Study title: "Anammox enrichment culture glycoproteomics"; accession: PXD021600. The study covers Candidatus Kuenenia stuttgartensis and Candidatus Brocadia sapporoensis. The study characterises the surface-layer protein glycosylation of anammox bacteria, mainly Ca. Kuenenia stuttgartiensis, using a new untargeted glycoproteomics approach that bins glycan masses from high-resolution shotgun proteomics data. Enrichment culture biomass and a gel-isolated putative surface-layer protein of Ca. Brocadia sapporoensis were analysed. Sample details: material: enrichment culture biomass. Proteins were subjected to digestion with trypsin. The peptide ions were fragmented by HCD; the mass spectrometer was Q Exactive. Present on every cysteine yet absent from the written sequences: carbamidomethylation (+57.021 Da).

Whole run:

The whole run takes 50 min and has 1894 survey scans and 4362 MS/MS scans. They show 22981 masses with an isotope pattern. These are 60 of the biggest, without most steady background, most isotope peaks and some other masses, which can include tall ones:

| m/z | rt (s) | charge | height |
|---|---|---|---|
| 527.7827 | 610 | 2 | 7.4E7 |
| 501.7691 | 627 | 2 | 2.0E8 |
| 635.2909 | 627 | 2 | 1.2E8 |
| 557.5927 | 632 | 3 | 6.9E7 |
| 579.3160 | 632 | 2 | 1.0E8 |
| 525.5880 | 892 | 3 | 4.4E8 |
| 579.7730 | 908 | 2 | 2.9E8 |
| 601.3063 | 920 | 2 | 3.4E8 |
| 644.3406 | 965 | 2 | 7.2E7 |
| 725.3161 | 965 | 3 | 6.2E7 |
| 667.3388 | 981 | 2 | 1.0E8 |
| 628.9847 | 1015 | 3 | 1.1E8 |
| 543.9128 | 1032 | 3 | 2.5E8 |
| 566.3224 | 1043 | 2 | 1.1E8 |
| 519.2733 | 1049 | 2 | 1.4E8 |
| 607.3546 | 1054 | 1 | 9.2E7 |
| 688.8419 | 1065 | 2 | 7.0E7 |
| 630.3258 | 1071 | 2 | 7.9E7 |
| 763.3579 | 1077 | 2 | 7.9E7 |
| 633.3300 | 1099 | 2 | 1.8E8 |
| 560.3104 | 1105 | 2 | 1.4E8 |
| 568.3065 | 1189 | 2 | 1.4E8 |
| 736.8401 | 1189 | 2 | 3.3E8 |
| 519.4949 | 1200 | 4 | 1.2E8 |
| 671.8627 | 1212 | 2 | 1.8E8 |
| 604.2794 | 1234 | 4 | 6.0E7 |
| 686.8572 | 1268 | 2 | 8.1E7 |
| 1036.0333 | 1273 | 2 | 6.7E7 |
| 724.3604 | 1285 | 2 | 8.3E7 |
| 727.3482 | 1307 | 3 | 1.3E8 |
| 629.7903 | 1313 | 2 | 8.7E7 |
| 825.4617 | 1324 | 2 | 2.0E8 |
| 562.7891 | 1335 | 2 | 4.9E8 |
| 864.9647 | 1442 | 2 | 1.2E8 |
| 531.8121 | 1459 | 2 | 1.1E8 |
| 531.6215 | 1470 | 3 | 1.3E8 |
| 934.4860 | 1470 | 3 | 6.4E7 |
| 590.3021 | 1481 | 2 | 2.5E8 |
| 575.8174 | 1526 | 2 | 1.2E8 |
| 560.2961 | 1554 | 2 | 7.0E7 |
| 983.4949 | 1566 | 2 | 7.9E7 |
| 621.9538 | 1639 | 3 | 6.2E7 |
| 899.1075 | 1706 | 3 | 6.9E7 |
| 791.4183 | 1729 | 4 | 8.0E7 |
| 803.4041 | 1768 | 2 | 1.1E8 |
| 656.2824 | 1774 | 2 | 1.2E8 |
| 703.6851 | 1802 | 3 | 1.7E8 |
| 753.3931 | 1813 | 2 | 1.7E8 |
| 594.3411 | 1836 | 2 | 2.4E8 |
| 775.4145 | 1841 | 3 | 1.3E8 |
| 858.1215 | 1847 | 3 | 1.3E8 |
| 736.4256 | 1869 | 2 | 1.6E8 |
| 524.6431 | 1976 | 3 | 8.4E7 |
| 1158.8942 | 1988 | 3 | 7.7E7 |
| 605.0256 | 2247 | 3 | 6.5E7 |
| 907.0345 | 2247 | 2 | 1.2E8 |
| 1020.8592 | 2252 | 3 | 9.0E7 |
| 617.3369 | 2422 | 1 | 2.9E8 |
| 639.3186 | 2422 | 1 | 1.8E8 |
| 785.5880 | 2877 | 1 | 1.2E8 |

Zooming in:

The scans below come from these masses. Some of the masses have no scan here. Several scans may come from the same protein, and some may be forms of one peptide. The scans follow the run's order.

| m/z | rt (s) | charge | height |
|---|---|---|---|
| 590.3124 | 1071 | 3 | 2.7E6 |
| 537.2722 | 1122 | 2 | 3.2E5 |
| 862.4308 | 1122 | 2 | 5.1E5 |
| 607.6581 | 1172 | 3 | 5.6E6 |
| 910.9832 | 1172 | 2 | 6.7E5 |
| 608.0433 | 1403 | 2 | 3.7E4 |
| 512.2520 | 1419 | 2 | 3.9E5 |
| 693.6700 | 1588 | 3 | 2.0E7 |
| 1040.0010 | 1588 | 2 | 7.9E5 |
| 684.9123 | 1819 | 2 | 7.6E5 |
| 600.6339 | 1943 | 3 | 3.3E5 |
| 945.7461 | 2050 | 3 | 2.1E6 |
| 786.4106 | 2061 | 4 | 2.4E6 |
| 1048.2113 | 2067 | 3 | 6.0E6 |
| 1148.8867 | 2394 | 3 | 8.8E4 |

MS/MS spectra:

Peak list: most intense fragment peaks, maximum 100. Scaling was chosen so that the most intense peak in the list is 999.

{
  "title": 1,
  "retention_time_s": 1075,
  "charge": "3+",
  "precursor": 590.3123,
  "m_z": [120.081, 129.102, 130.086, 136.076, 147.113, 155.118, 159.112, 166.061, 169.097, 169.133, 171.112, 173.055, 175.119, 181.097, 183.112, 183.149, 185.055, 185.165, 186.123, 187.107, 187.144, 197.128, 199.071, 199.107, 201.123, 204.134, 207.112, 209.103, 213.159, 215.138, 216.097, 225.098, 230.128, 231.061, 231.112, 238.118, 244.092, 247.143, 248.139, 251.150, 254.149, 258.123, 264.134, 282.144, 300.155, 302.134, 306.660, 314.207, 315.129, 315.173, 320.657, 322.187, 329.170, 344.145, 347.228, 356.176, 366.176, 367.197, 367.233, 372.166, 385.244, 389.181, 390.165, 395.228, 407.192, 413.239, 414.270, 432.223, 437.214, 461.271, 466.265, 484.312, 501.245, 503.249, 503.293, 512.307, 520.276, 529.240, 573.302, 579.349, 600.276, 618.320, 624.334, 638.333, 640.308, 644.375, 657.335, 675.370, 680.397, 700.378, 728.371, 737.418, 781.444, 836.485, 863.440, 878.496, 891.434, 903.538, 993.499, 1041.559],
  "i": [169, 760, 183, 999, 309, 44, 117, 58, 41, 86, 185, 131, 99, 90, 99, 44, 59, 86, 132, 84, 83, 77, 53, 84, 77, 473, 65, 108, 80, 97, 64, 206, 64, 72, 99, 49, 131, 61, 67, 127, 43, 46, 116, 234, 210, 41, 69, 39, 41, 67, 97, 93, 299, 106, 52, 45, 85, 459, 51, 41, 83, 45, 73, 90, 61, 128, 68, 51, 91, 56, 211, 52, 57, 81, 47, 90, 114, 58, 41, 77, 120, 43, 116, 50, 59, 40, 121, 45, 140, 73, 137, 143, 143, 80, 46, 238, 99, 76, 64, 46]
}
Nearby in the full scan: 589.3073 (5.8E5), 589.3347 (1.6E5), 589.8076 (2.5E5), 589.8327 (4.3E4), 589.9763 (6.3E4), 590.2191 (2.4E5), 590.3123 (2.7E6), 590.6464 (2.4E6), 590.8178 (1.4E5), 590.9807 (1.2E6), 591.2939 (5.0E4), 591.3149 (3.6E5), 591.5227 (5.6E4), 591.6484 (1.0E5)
Possible peptides:
* KYDLHAYPTTIVYGK - 0.99
Source protein: Similar to thioredoxin-like protein (tlpA, Q1PWV9, Kuenenia stuttgartiensis)
Annotated peaks:
147.113: y1
204.134: y2
367.197: y3
466.265: y4
579.349: y5
680.397: y6
781.444: y7
878.496: y8
1041.559: y9
407.192: b3
520.276: b4
657.335: b5
329.170: b5++
728.371: b6
891.434: b7
129.102: y1-H2O
130.086: y1-NH3
186.123: y2-H2O
187.107: y2-NH3
389.181: b3-H2O
390.165: b3-NH3
503.249: b4-NH3
640.308: b5-NH3
320.657: b5-NH3++
356.176: b6-NH3++
437.214: b7-H2O++
700.378: a6
863.440: a7
171.112: internal PT-CO
181.097: internal PT-H2O
185.165: internal IV-CO
187.144: internal TI-CO
197.128: internal TI-H2O
199.107: internal PT
209.103: internal HA
213.159: internal IV
215.138: internal TI
251.150: internal LH
282.144: internal PTT-H2O
300.155: internal PTT
314.207: internal TIV
322.187: internal LHA
366.176: internal DLH
372.166: internal HAY
413.239: internal PTTI
512.307: internal PTTIV
529.240: internal YDLH
675.370: internal PTTIVY
136.076: imm. Y

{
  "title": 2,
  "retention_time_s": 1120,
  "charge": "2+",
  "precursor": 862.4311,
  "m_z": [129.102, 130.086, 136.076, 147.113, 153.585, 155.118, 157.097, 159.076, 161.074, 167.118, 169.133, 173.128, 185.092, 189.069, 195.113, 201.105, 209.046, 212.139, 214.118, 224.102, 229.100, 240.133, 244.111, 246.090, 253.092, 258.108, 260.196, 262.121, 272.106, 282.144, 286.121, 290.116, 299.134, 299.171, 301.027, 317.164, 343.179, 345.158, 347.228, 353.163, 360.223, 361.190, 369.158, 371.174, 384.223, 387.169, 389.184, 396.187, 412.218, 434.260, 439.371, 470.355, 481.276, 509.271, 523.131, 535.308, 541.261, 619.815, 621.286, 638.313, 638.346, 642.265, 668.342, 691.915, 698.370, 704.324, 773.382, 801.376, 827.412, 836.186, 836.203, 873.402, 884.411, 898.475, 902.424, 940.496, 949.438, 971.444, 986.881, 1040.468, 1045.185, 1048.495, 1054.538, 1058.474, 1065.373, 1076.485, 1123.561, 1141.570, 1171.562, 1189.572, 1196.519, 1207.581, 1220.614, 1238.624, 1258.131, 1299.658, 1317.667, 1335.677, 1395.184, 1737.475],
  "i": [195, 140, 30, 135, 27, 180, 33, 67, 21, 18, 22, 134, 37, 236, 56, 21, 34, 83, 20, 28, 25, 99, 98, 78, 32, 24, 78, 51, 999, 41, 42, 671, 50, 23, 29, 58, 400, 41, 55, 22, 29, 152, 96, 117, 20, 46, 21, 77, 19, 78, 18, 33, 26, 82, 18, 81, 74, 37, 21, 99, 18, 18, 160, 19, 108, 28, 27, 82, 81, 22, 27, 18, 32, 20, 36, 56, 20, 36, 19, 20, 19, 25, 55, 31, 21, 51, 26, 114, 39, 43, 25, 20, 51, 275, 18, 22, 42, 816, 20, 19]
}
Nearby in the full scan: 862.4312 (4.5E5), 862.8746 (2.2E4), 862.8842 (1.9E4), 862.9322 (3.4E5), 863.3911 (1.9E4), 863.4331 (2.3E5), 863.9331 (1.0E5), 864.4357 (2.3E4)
Possible peptides:
* MGTVPPSNLEYTSSLK - 0.99
Source protein: Putative hydroxylamine oxidoreductase hao (hao_2, A0A2C9CG41, Kuenenia stuttgartiensis)
Annotated peaks:
147.113: y1
260.196: y2
347.228: y3
434.260: y4
535.308: y5
698.370: y6
827.412: y7
940.496: y8
1054.538: y9
1141.570: y10
1238.624: y11
619.815: y11++
1335.677: y12
668.342: y12++
189.069: b2
290.116: b3
389.184: b4
129.102: y1-H2O
130.086: y1-NH3
1123.561: y10-H2O
1220.614: y11-H2O
1317.667: y12-H2O
272.106: b3-H2O
371.174: b4-H2O
161.074: a2
262.121: a3
361.190: a4
157.097: internal PS-CO
159.076: internal GT
167.118: internal PP-CO
185.092: internal PS
195.113: internal PP
282.144: internal PPS
299.134: internal PSN
396.187: internal PPSN
412.218: internal PSNL
509.271: internal PPSNL
541.261: internal PSNLE
638.313: internal PPSNLE
704.324: internal PSNLEY
136.076: imm. Y

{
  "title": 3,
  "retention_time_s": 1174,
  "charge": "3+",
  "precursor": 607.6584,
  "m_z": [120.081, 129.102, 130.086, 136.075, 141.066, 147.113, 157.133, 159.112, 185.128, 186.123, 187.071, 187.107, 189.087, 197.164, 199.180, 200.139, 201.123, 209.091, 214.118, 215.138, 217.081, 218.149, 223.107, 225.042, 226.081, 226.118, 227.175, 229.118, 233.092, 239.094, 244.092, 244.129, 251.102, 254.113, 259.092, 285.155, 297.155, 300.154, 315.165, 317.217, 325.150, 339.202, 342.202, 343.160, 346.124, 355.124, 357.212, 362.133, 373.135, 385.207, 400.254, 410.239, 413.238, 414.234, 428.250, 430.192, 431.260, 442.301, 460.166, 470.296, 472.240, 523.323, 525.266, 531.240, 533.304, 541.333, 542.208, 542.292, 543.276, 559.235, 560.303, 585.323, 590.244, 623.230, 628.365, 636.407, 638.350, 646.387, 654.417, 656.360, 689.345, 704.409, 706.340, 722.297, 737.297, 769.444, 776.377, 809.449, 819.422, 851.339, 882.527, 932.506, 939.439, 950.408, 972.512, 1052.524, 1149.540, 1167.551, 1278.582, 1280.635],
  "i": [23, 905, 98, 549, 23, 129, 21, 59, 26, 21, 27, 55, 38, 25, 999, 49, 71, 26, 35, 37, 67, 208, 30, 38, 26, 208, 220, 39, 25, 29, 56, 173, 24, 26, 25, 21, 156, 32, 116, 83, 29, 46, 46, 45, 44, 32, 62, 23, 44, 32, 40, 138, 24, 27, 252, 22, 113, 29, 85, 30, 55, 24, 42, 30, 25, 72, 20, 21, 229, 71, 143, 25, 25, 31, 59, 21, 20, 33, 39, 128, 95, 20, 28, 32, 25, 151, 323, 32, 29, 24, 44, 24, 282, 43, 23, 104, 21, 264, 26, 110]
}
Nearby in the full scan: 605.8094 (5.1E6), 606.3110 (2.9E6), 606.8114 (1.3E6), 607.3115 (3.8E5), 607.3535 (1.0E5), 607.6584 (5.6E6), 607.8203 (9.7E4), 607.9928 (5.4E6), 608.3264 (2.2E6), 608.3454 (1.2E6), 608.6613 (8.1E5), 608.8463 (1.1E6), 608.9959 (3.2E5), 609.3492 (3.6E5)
Possible peptides:
* IIADKIDIYSEENVAK - 0.99
Source protein: Putative hydroxylamine oxidoreductase hao (hao_2, A0A2C9CG41, Kuenenia stuttgartiensis)
Annotated peaks:
147.113: y1
218.149: y2
317.217: y3
159.112: y3++
431.260: y4
560.303: y5
689.345: y6
776.377: y7
939.439: y8
1052.524: y9
1167.551: y10
1280.635: y11
227.175: b2
413.238: b4
541.333: b5
654.417: b6
769.444: b7
882.527: b8
129.102: y1-H2O
130.086: y1-NH3
200.139: y2-H2O
201.123: y2-NH3
414.234: y4-NH3
542.292: y5-H2O
543.276: y5-NH3
1149.540: y10-H2O
523.323: b5-H2O
636.407: b6-H2O
199.180: a2
157.133: internal IA-CO
185.128: internal IA
186.123: internal NV-CO
187.071: internal AD
189.087: internal SE-CO
214.118: internal NV
217.081: internal SE
223.107: internal YS-CO
226.081: internal EN-H2O
229.118: internal ID
233.092: internal YS-H2O
244.092: internal EN
244.129: internal DK
251.102: internal YS
259.092: internal EE
285.155: internal NVA
300.154: internal IAD
315.165: internal ADK
325.150: internal ENV-H2O
342.202: internal IDI
343.160: internal ENV
346.124: internal SEE
355.124: internal EEN-H2O
357.212: internal DKI
373.135: internal EEN
428.250: internal IADK
460.166: internal SEEN
470.296: internal KIDI
472.240: internal DKID
136.075: imm. Y

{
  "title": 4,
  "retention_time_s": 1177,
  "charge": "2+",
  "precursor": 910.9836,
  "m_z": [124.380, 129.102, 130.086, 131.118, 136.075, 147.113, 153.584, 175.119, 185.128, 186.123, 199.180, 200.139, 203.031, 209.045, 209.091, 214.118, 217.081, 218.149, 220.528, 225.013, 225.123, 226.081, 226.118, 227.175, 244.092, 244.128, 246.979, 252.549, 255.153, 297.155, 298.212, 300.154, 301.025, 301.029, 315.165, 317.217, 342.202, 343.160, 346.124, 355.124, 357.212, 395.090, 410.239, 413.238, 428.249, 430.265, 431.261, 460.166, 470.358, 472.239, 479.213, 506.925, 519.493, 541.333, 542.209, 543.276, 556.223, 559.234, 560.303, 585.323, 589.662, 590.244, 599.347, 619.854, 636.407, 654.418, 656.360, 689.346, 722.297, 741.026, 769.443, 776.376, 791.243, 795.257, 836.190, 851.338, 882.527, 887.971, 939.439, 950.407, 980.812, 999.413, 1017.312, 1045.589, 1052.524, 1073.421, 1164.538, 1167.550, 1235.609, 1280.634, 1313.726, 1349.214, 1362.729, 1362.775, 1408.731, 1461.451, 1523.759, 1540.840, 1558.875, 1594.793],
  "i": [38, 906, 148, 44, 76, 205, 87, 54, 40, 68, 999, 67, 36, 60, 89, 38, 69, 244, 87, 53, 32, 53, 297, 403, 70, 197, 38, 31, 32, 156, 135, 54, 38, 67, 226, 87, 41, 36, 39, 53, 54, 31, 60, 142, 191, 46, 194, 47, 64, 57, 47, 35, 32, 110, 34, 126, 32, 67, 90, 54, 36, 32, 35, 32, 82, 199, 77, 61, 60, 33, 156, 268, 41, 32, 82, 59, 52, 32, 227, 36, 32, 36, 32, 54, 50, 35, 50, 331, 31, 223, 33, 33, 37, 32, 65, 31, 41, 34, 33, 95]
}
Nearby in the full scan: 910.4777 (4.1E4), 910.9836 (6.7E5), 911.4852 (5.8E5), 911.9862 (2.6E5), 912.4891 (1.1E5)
The same neutral mass as scan 3, at another charge and at about the same time. The peaks in common include that scan's y4, y5, y6, y7, y8, y9, y10 and y11.
Possible peptides:
* IIADKIDIYSEENVAK - 0.99
Source protein: Putative hydroxylamine oxidoreductase hao (hao_2, A0A2C9CG41, Kuenenia stuttgartiensis)
Annotated peaks:
147.113: y1
218.149: y2
317.217: y3
431.261: y4
560.303: y5
689.346: y6
776.376: y7
939.439: y8
1052.524: y9
1167.550: y10
1280.634: y11
1408.731: y12
1523.759: y13
1594.793: y14
227.175: b2
298.212: b3
413.238: b4
541.333: b5
654.418: b6
769.443: b7
882.527: b8
1045.589: b9
129.102: y1-H2O
130.086: y1-NH3
200.139: y2-H2O
543.276: y5-NH3
636.407: b6-H2O
199.180: a2
185.128: internal IA
186.123: internal NV-CO
214.118: internal NV
217.081: internal SE
226.081: internal EN-H2O
244.092: internal EN
244.128: internal DK
300.154: internal IAD
315.165: internal ADK
342.202: internal IDI
343.160: internal ENV
346.124: internal SEE
357.212: internal DKI
428.249: internal IADK
460.166: internal SEEN
472.239: internal DKID
479.213: internal DIYS
136.075: imm. Y

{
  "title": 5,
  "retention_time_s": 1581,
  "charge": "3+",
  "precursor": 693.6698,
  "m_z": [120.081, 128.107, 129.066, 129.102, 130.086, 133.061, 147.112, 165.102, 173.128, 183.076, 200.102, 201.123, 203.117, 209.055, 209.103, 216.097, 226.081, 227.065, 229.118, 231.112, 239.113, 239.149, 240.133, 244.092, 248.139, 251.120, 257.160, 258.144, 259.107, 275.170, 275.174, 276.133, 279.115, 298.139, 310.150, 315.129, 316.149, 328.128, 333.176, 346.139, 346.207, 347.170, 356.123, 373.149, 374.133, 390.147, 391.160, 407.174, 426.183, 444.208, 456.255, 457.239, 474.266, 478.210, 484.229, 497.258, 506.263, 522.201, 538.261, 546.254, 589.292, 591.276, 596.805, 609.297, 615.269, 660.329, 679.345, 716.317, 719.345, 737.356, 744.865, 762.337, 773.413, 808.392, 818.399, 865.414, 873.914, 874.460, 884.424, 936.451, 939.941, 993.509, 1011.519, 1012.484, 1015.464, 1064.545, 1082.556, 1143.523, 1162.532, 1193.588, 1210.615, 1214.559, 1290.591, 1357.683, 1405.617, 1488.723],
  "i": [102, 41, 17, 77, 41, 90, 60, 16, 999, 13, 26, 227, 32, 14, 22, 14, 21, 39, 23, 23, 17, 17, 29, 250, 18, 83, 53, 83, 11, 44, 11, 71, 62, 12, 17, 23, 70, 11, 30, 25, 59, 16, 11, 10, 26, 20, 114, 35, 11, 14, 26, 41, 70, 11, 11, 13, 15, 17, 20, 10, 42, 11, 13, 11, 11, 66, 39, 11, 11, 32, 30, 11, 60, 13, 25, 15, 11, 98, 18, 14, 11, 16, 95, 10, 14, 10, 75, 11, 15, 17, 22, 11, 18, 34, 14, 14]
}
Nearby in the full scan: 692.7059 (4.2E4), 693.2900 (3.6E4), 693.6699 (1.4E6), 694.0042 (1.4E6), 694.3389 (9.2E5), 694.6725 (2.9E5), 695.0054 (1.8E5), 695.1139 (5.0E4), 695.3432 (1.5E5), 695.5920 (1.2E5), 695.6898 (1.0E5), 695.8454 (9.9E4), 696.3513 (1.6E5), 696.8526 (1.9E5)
Possible peptides:
* SLDQFMFQAHTLADQAQK - 0.99
Source protein: Putative hydroxylamine oxidoreductase hao (hao_2, A0A2C9CG41, Kuenenia stuttgartiensis)
Annotated peaks:
147.112: y1
275.170: y2
346.207: y3
474.266: y4
589.292: y5
660.329: y6
773.413: y7
874.460: y8
1011.519: y9
506.263: y9++
1082.556: y10
1210.615: y11
1357.683: y12
679.345: y12++
1488.723: y13
744.865: y13++
818.399: y14++
939.941: y16++
201.123: b2
316.149: b3
444.208: b4
591.276: b5
129.102: y1-H2O
130.086: y1-NH3
257.160: y2-H2O
258.144: y2-NH3
456.255: y4-H2O
457.239: y4-NH3
993.509: y9-H2O
497.258: y9-H2O++
1064.545: y10-H2O
1193.588: y11-NH3
596.805: y11-H2O++
873.914: y15-NH3++
298.139: b3-H2O
173.128: a2
200.102: internal QA
209.103: internal AH
216.097: internal DQ-CO
229.118: internal LD
239.113: internal HT
244.092: internal DQ
248.139: internal QF-CO
251.120: internal FM-CO
276.133: internal QF
279.115: internal FM
310.150: internal AHT
315.129: internal ADQ
347.170: internal FQA
391.160: internal DQF
407.174: internal QFM
426.183: internal FMF
478.210: internal MFQA
484.229: internal FQAH
522.201: internal DQFM
120.081: imm. F

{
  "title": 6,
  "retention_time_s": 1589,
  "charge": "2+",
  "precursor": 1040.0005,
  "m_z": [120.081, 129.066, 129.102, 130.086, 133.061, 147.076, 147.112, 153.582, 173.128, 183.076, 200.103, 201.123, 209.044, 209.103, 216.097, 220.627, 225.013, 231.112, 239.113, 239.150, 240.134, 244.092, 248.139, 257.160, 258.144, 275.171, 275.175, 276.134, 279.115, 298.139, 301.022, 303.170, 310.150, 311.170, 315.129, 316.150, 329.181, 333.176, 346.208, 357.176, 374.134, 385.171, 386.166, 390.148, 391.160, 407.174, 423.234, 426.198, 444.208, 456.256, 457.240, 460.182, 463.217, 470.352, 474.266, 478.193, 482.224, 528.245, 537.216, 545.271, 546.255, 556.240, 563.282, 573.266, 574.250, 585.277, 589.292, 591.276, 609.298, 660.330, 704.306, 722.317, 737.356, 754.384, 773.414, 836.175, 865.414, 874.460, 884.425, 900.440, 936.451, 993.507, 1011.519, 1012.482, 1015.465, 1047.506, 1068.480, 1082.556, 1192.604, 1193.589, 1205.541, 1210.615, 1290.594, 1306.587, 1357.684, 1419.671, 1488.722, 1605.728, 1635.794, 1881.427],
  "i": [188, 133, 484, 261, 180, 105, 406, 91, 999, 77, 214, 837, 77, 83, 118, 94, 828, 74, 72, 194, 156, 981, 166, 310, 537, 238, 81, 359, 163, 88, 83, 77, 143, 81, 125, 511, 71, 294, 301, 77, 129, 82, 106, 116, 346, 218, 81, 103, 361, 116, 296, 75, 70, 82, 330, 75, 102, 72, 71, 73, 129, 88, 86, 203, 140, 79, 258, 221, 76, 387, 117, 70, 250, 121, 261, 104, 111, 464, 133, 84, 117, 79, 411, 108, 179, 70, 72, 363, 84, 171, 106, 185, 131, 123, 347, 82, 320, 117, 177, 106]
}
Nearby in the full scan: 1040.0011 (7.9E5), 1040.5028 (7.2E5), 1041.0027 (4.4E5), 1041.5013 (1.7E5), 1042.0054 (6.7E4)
Same neutral mass as scan 5, in a different charge state and at about the same time. The peaks in common include that scan's y6, y7, y8, y9, y10, y11, y12 and y13.
Possible peptides:
* SLDQFMFQAHTLADQAQK - 0.99
Source protein: Putative hydroxylamine oxidoreductase hao (hao_2, A0A2C9CG41, Kuenenia stuttgartiensis)
Annotated peaks:
147.112: y1
275.171: y2
346.208: y3
474.266: y4
589.292: y5
660.330: y6
773.414: y7
874.460: y8
1011.519: y9
1082.556: y10
1210.615: y11
1357.684: y12
1488.722: y13
1635.794: y14
201.123: b2
316.150: b3
444.208: b4
591.276: b5
722.317: b6
1068.480: b9
1205.541: b10
1306.587: b11
1419.671: b12
1605.728: b14
129.102: y1-H2O
130.086: y1-NH3
257.160: y2-H2O
258.144: y2-NH3
329.181: y3-NH3
456.256: y4-H2O
457.240: y4-NH3
993.507: y9-H2O
1192.604: y11-H2O
1193.589: y11-NH3
298.139: b3-H2O
426.198: b4-H2O
573.266: b5-H2O
574.250: b5-NH3
704.306: b6-H2O
173.128: a2
563.282: a5
200.103: internal QA
209.103: internal AH
216.097: internal DQ-CO
239.113: internal HT
244.092: internal DQ
248.139: internal QF-CO
276.134: internal QF
279.115: internal FM
310.150: internal AHT
315.129: internal ADQ
357.176: internal LDQ
386.166: internal ADQA
391.160: internal DQF
407.174: internal QFM
423.234: internal AHTL
120.081: imm. F

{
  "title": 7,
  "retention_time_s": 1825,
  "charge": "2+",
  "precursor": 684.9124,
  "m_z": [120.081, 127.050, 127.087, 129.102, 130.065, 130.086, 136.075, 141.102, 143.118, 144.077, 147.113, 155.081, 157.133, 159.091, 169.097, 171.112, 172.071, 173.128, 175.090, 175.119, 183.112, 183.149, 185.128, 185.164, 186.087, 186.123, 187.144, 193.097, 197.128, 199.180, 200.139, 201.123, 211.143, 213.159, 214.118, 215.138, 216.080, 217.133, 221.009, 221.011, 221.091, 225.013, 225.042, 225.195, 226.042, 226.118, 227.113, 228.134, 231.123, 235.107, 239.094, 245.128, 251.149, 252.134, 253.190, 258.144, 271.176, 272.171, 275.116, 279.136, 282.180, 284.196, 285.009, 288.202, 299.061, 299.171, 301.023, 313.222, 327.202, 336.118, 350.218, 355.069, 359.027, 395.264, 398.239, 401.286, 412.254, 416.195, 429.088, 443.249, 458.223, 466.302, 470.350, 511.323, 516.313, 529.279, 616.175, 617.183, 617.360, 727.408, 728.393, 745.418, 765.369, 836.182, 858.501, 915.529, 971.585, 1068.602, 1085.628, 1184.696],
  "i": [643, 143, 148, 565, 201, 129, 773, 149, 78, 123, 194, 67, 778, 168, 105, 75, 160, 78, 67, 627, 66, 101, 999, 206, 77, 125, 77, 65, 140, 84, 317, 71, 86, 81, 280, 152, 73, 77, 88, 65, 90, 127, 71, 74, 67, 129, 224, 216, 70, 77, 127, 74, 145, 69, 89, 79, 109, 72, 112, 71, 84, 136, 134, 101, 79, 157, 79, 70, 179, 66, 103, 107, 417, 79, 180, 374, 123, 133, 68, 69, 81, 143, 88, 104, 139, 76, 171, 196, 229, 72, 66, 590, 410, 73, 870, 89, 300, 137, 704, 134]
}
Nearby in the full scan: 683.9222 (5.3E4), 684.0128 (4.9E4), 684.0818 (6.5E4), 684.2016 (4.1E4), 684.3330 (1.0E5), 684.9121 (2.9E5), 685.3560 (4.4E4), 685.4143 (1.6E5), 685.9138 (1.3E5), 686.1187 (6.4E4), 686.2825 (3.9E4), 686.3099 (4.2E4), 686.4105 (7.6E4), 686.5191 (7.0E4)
Possible peptides:
* ALVNLLQTDLIR - 0.99
Source protein: Kef-type K+ transport systems (NAD-binding component fused to domain related to exopolyphosphatase) (KsCSTR_04930, Q1Q091, Kuenenia stuttgartiensis)
Annotated peaks:
175.119: y1
288.202: y2
401.286: y3
516.313: y4
617.360: y5
745.418: y6
858.501: y7
971.585: y8
1085.628: y9
1184.696: y10
185.128: b2
284.196: b3
398.239: b4
511.323: b5
271.176: y2-NH3
727.408: y6-H2O
728.393: y6-NH3
1068.602: y9-NH3
157.133: a2
327.202: internal LVN
443.249: internal TDLI
458.223: internal LQTD

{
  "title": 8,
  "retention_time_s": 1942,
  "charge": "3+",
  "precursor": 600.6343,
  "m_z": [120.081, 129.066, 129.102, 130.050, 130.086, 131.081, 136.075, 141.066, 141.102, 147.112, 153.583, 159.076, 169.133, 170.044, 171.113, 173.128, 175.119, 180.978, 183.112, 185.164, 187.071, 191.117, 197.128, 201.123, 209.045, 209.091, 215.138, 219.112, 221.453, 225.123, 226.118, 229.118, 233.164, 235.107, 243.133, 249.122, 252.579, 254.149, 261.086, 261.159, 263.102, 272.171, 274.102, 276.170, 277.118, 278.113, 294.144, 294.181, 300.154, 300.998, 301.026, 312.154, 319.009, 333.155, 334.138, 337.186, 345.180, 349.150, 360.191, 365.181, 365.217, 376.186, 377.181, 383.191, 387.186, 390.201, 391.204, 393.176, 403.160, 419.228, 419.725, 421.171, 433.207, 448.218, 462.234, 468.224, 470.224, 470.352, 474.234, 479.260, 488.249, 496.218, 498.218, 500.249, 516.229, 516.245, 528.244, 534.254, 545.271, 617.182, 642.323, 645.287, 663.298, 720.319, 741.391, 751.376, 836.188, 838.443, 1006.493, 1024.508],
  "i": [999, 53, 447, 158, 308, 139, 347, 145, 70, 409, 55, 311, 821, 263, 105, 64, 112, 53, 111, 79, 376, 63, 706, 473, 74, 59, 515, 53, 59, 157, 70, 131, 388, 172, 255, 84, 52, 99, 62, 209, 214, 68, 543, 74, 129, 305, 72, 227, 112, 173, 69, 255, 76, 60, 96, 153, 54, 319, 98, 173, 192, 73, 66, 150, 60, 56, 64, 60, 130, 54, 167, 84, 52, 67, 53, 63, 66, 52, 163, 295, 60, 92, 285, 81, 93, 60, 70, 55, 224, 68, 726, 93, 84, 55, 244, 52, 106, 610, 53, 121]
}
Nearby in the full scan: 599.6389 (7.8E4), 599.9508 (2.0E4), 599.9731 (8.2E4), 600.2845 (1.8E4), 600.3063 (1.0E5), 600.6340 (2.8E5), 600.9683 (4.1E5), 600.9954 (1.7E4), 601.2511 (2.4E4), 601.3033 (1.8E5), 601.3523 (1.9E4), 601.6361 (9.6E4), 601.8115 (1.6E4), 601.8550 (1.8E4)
Possible peptides:
* ELSADFLGEPVYNAFK - 0.99
Source protein: Putative hydroxylamine oxidoreductase hao (hao_2, A0A2C9CG41, Kuenenia stuttgartiensis)
Annotated peaks:
147.112: y1
294.181: y2
365.217: y3
183.112: y3++
479.260: y4
642.323: y5
741.391: y6
838.443: y7
419.725: y7++
1024.508: y9
243.133: b2
516.229: b5
663.298: b6
129.102: y1-H2O
130.086: y1-NH3
276.170: y2-H2O
462.234: y4-NH3
1006.493: y9-H2O
225.123: b2-H2O
312.154: b3-H2O
383.191: b4-H2O
498.218: b5-H2O
645.287: b6-H2O
215.138: a2
274.102: internal SAD
300.154: internal LGE
333.155: internal NAF
334.138: internal ADF
349.150: internal YNA
360.191: internal PVY
376.186: internal DFL
377.181: internal VYN
387.186: internal LSAD
421.171: internal SADF
433.207: internal DFLG
448.218: internal VYNA
474.234: internal PVYN
496.218: internal YNAF
545.271: internal PVYNA
120.081: imm. F
136.075: imm. Y

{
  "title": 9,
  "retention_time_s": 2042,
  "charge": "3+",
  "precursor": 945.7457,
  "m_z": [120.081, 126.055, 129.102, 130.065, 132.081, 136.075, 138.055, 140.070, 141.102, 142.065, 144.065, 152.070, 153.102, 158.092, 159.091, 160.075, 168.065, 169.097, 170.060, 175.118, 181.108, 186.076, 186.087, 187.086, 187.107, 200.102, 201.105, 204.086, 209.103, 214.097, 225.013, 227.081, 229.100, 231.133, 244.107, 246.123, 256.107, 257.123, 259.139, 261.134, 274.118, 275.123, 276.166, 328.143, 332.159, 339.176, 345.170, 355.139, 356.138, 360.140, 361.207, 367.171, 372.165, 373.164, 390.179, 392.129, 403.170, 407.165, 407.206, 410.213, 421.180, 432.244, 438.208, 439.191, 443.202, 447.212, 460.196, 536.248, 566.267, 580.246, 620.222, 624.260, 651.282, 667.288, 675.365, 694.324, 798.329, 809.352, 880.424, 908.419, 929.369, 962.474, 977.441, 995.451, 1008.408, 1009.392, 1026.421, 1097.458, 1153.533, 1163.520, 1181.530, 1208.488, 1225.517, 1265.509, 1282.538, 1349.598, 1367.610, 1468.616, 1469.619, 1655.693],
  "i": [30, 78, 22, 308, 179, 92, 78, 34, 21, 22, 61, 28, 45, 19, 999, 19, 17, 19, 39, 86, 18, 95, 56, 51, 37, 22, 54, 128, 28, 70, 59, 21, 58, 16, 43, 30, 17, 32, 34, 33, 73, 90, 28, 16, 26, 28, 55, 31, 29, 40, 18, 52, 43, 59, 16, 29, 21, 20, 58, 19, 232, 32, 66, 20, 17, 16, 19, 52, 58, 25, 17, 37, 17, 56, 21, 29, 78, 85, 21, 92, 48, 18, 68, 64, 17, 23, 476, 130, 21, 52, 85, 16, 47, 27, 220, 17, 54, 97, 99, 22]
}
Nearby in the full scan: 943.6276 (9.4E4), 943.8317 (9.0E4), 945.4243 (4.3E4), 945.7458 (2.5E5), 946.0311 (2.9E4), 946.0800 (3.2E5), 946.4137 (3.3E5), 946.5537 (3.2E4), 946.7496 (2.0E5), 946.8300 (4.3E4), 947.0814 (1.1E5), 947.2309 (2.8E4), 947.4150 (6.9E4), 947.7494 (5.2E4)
Possible peptides:
* GTAHAQQDVSWWWGQAPMMMEMTR - 0.99
Source protein: Putative hydroxylamine oxidoreductase hao (hao_2, A0A2C9CG41, Kuenenia stuttgartiensis)
Annotated peaks:
175.118: y1
276.166: y2
407.206: y3
536.248: y4
667.288: y5
798.329: y6
929.369: y7
1026.421: y8
1097.458: y9
1225.517: y10
1282.538: y11
1468.616: y12
367.171: b4
438.208: b5
566.267: b6
694.324: b7
809.352: b8
908.419: b9
995.451: b10
1181.530: b11
1367.610: b12
158.092: y1-NH3
259.139: y2-NH3
390.179: y3-NH3
1008.408: y8-H2O
1009.392: y8-NH3
1208.488: y10-NH3
1265.509: y11-NH3
275.123: b6-NH3++
977.441: b10-H2O
1163.520: b11-H2O
1349.598: b12-H2O
339.176: a4
410.213: a5
880.424: a9
1153.533: a11
141.102: internal AP-CO
169.097: internal AP
181.108: internal AH-CO
186.087: internal GQ
187.107: internal VS
200.102: internal AQ
201.105: internal PM-CO
209.103: internal AH
229.100: internal PM
244.107: internal WG
246.123: internal SW-CO
256.107: internal SW-H2O
257.123: internal QQ
274.118: internal SW
345.170: internal WW-CO
360.140: internal PMM
372.165: internal WGQ
373.164: internal WW
392.129: internal MME
443.202: internal WGQA
460.196: internal SWW
620.222: internal PMMME
159.091: imm. W
1469.619: y12 13C

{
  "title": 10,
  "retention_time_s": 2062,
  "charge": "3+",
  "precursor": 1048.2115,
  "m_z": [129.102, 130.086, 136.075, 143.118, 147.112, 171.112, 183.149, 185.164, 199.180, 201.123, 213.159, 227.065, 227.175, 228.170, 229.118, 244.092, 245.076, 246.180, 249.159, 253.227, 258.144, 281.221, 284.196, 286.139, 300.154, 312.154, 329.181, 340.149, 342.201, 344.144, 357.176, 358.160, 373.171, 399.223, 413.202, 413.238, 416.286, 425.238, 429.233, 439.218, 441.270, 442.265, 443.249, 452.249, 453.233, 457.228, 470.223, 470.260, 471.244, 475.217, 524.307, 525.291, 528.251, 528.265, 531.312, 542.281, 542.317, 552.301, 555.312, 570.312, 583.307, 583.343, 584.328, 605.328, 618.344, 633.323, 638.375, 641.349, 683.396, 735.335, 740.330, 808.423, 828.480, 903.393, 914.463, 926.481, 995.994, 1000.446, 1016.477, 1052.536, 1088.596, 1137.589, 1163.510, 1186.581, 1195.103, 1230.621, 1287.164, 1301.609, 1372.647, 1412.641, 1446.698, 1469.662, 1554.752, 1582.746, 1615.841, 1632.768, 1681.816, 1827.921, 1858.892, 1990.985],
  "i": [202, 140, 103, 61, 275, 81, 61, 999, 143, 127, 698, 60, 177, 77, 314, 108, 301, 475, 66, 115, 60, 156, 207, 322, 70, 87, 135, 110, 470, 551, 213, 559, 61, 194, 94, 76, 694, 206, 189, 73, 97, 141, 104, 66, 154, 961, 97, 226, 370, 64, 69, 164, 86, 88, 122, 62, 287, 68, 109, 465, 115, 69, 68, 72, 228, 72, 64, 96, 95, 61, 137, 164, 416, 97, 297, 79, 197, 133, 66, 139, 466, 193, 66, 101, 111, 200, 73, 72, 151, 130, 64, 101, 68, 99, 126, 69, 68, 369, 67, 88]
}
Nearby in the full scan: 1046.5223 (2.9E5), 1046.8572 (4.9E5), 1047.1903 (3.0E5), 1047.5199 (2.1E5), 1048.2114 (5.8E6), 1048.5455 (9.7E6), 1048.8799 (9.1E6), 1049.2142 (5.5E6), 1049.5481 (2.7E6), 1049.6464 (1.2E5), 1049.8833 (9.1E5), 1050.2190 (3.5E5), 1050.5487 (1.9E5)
Possible peptides:
* IVEDLIADGLLYPDAANRDPYPLSDGIVK - 0.99
Source protein: Putative hydroxylamine oxidoreductase hao (hao_2, A0A2C9CG41, Kuenenia stuttgartiensis)
Annotated peaks:
147.112: y1
246.180: y2
416.286: y4
531.312: y5
618.344: y6
828.480: y8
1088.596: y10
1615.841: y15
808.423: y15++
1827.921: y17
914.463: y17++
1990.985: y18
995.994: y18++
1052.536: y19++
1137.589: y21++
1195.103: y22++
1230.621: y23++
1287.164: y24++
213.159: b2
342.201: b3
457.228: b4
570.312: b5
683.396: b6
926.481: b9
129.102: y1-H2O
130.086: y1-NH3
228.170: y2-H2O
439.218: b4-H2O
552.301: b5-H2O
185.164: a2
429.233: a4
542.317: a5
143.118: internal GL-CO
171.112: internal GL
199.180: internal LI-CO
201.123: internal LS
227.065: internal ED-H2O
227.175: internal LI
229.118: internal VE
244.092: internal ADG
245.076: internal ED
284.196: internal GLL
286.139: internal DGL
300.154: internal IAD
340.149: internal EDL-H2O
344.144: internal VED
357.176: internal IADG
358.160: internal EDL
373.171: internal LSDG
399.223: internal DGLL
413.202: internal PLSD
413.238: internal DLIA
470.223: internal PLSDG
471.244: internal EDLI
583.307: internal PLSDGI
136.075: imm. Y

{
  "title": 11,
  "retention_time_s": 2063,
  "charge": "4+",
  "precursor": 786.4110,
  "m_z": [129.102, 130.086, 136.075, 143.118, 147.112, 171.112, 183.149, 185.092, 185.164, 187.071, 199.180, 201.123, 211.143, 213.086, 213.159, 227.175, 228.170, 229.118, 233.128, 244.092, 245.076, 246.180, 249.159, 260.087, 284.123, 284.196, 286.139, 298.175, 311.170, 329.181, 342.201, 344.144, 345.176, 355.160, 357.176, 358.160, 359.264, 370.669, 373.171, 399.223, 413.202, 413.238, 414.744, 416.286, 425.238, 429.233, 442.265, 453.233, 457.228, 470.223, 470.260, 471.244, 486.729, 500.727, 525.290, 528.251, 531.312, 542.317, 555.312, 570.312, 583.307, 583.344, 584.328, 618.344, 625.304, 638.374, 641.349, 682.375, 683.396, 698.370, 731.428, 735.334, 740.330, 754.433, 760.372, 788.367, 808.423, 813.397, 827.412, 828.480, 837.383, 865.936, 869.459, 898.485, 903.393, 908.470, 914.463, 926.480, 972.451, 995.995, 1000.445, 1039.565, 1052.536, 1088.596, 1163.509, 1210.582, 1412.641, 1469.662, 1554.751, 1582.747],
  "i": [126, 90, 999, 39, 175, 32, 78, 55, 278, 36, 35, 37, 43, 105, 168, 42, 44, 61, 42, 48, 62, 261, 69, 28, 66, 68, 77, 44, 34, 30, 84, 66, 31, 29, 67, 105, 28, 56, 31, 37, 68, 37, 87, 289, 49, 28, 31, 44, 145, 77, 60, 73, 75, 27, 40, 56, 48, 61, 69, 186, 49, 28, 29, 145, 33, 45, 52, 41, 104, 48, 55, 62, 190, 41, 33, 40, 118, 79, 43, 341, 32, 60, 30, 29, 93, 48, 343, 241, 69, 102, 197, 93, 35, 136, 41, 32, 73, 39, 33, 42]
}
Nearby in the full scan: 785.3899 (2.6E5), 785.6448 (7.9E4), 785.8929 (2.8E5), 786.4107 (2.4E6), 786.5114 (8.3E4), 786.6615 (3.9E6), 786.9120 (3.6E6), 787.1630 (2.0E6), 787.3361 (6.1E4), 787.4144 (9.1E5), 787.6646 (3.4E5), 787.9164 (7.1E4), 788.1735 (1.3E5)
The same neutral mass as scan 10, at another charge and at about the same time. Recurring here: scan 10's y5, y6, y8, y10, y15++, y17++, y18++ and y19++.
Possible peptides:
* IVEDLIADGLLYPDAANRDPYPLSDGIVK - 0.99
Source protein: Putative hydroxylamine oxidoreductase hao (hao_2, A0A2C9CG41, Kuenenia stuttgartiensis)
Annotated peaks:
147.112: y1
246.180: y2
359.264: y3
416.286: y4
531.312: y5
618.344: y6
731.428: y7
828.480: y8
414.744: y8++
1088.596: y10
808.423: y15++
865.936: y16++
914.463: y17++
995.995: y18++
1052.536: y19++
213.159: b2
342.201: b3
457.228: b4
570.312: b5
683.396: b6
754.433: b7
869.459: b8
926.480: b9
1039.565: b10
129.102: y1-H2O
130.086: y1-NH3
228.170: y2-H2O
908.470: b9-H2O
185.164: a2
429.233: a4
542.317: a5
898.485: a9
143.118: internal GL-CO
171.112: internal GL
183.149: internal PL-CO
185.092: internal PD-CO
187.071: internal AD
199.180: internal LI-CO
201.123: internal LS
211.143: internal PL
213.086: internal PD
227.175: internal LI
229.118: internal VE
244.092: internal ADG
245.076: internal ED
260.087: internal SDG
284.123: internal PDA
284.196: internal GLL
286.139: internal DGL
298.175: internal PLS
344.144: internal VED
355.160: internal PDAA
357.176: internal IADG
358.160: internal EDL
373.171: internal LSDG
399.223: internal DGLL
413.202: internal PLSD
413.238: internal DLIA
470.223: internal PLSDG
471.244: internal EDLI
583.307: internal PLSDGI
625.304: internal PDAANR
136.075: imm. Y

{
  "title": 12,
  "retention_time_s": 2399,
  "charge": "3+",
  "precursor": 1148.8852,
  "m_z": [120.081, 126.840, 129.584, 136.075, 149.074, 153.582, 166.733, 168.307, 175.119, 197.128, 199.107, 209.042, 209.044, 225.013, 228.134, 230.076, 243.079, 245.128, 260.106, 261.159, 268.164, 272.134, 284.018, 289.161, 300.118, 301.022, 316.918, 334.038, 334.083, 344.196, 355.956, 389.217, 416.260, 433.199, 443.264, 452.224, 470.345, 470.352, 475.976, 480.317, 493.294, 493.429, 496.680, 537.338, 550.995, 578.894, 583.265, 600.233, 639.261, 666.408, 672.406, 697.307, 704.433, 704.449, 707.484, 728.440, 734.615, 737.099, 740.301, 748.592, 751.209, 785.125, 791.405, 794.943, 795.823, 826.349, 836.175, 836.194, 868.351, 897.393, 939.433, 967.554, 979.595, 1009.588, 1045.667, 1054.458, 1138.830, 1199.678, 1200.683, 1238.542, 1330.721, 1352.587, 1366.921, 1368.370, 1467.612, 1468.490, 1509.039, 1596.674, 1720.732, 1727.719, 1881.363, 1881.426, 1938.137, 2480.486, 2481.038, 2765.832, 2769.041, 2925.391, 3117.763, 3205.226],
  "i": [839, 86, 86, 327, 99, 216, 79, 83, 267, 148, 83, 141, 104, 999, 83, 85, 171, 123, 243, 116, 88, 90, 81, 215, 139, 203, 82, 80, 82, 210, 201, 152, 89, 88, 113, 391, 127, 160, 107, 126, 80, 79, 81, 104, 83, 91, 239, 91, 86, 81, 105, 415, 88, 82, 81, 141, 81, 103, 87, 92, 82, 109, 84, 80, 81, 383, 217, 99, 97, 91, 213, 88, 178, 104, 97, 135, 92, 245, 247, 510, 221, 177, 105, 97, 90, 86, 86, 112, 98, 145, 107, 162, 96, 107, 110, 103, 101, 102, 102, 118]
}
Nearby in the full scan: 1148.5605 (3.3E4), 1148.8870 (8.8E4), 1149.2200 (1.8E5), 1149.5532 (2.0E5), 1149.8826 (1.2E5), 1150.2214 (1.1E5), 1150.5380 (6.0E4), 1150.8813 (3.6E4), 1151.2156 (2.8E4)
Possible peptides:
* FPVVGPILGVYGMFLQMQDNPSDIENMYNR - 0.99
Source protein: Putative hydroxylamine oxidoreductase hao (hao_2, A0A2C9CG41, Kuenenia stuttgartiensis)
Annotated peaks:
175.119: y1
289.161: y2
452.224: y3
583.265: y4
697.307: y5
826.349: y6
939.433: y7
1054.458: y8
1238.542: y10
1352.587: y11
1467.612: y12
245.128: b2
344.196: b3
443.264: b4
979.595: b10
1199.678: b12
1330.721: b13
272.134: y2-NH3
268.164: internal GPI
300.118: internal PSD
389.217: internal FLQ
480.317: internal PILGV
120.081: imm. F
136.075: imm. Y
1200.683: b12 13C

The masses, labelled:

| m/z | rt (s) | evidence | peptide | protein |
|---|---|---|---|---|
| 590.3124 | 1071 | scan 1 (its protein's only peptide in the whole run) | KYDLHAYPTTIVYGK | tlpA (rests on one peptide) |
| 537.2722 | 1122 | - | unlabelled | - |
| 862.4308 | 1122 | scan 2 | MGTVPPSNLEYTSSLK | Putative hydroxylamine oxidoreductase hao (A0A2C9CG41) |
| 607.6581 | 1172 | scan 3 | IIADKIDIYSEENVAK | Putative hydroxylamine oxidoreductase hao (A0A2C9CG41) |
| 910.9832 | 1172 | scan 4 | IIADKIDIYSEENVAK | Putative hydroxylamine oxidoreductase hao (A0A2C9CG41) |
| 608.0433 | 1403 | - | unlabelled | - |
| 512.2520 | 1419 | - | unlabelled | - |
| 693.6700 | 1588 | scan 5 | SLDQFMFQAHTLADQAQK | Putative hydroxylamine oxidoreductase hao (A0A2C9CG41) |
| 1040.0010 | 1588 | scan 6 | SLDQFMFQAHTLADQAQK | Putative hydroxylamine oxidoreductase hao (A0A2C9CG41) |
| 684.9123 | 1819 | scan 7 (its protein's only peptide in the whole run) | ALVNLLQTDLIR | Kef-type K+ transport systems (NAD-binding component fused to domain related to exopolyphosphatase) (Q1Q091) (rests on one peptide) |
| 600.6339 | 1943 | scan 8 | ELSADFLGEPVYNAFK | Putative hydroxylamine oxidoreductase hao (A0A2C9CG41) |
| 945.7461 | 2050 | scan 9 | GTAHAQQDVSWWWGQAPMMMEMTR | Putative hydroxylamine oxidoreductase hao (A0A2C9CG41) |
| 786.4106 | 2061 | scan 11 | IVEDLIADGLLYPDAANRDPYPLSDGIVK | Putative hydroxylamine oxidoreductase hao (A0A2C9CG41) |
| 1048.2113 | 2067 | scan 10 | IVEDLIADGLLYPDAANRDPYPLSDGIVK | Putative hydroxylamine oxidoreductase hao (A0A2C9CG41) |
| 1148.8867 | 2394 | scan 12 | FPVVGPILGVYGMFLQMQDNPSDIENMYNR | Putative hydroxylamine oxidoreductase hao (A0A2C9CG41) |

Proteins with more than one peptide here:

- Scans 2, 3, 4, 5, 6, 8, 9, 10, 11 and 12: 7 peptides of Putative hydroxylamine oxidoreductase hao (hao_2, A0A2C9CG41, Kuenenia stuttgartiensis). These scans cover residues 332-347, 355-370, 393-455, 461-490 and 502-525 of its 545 residues.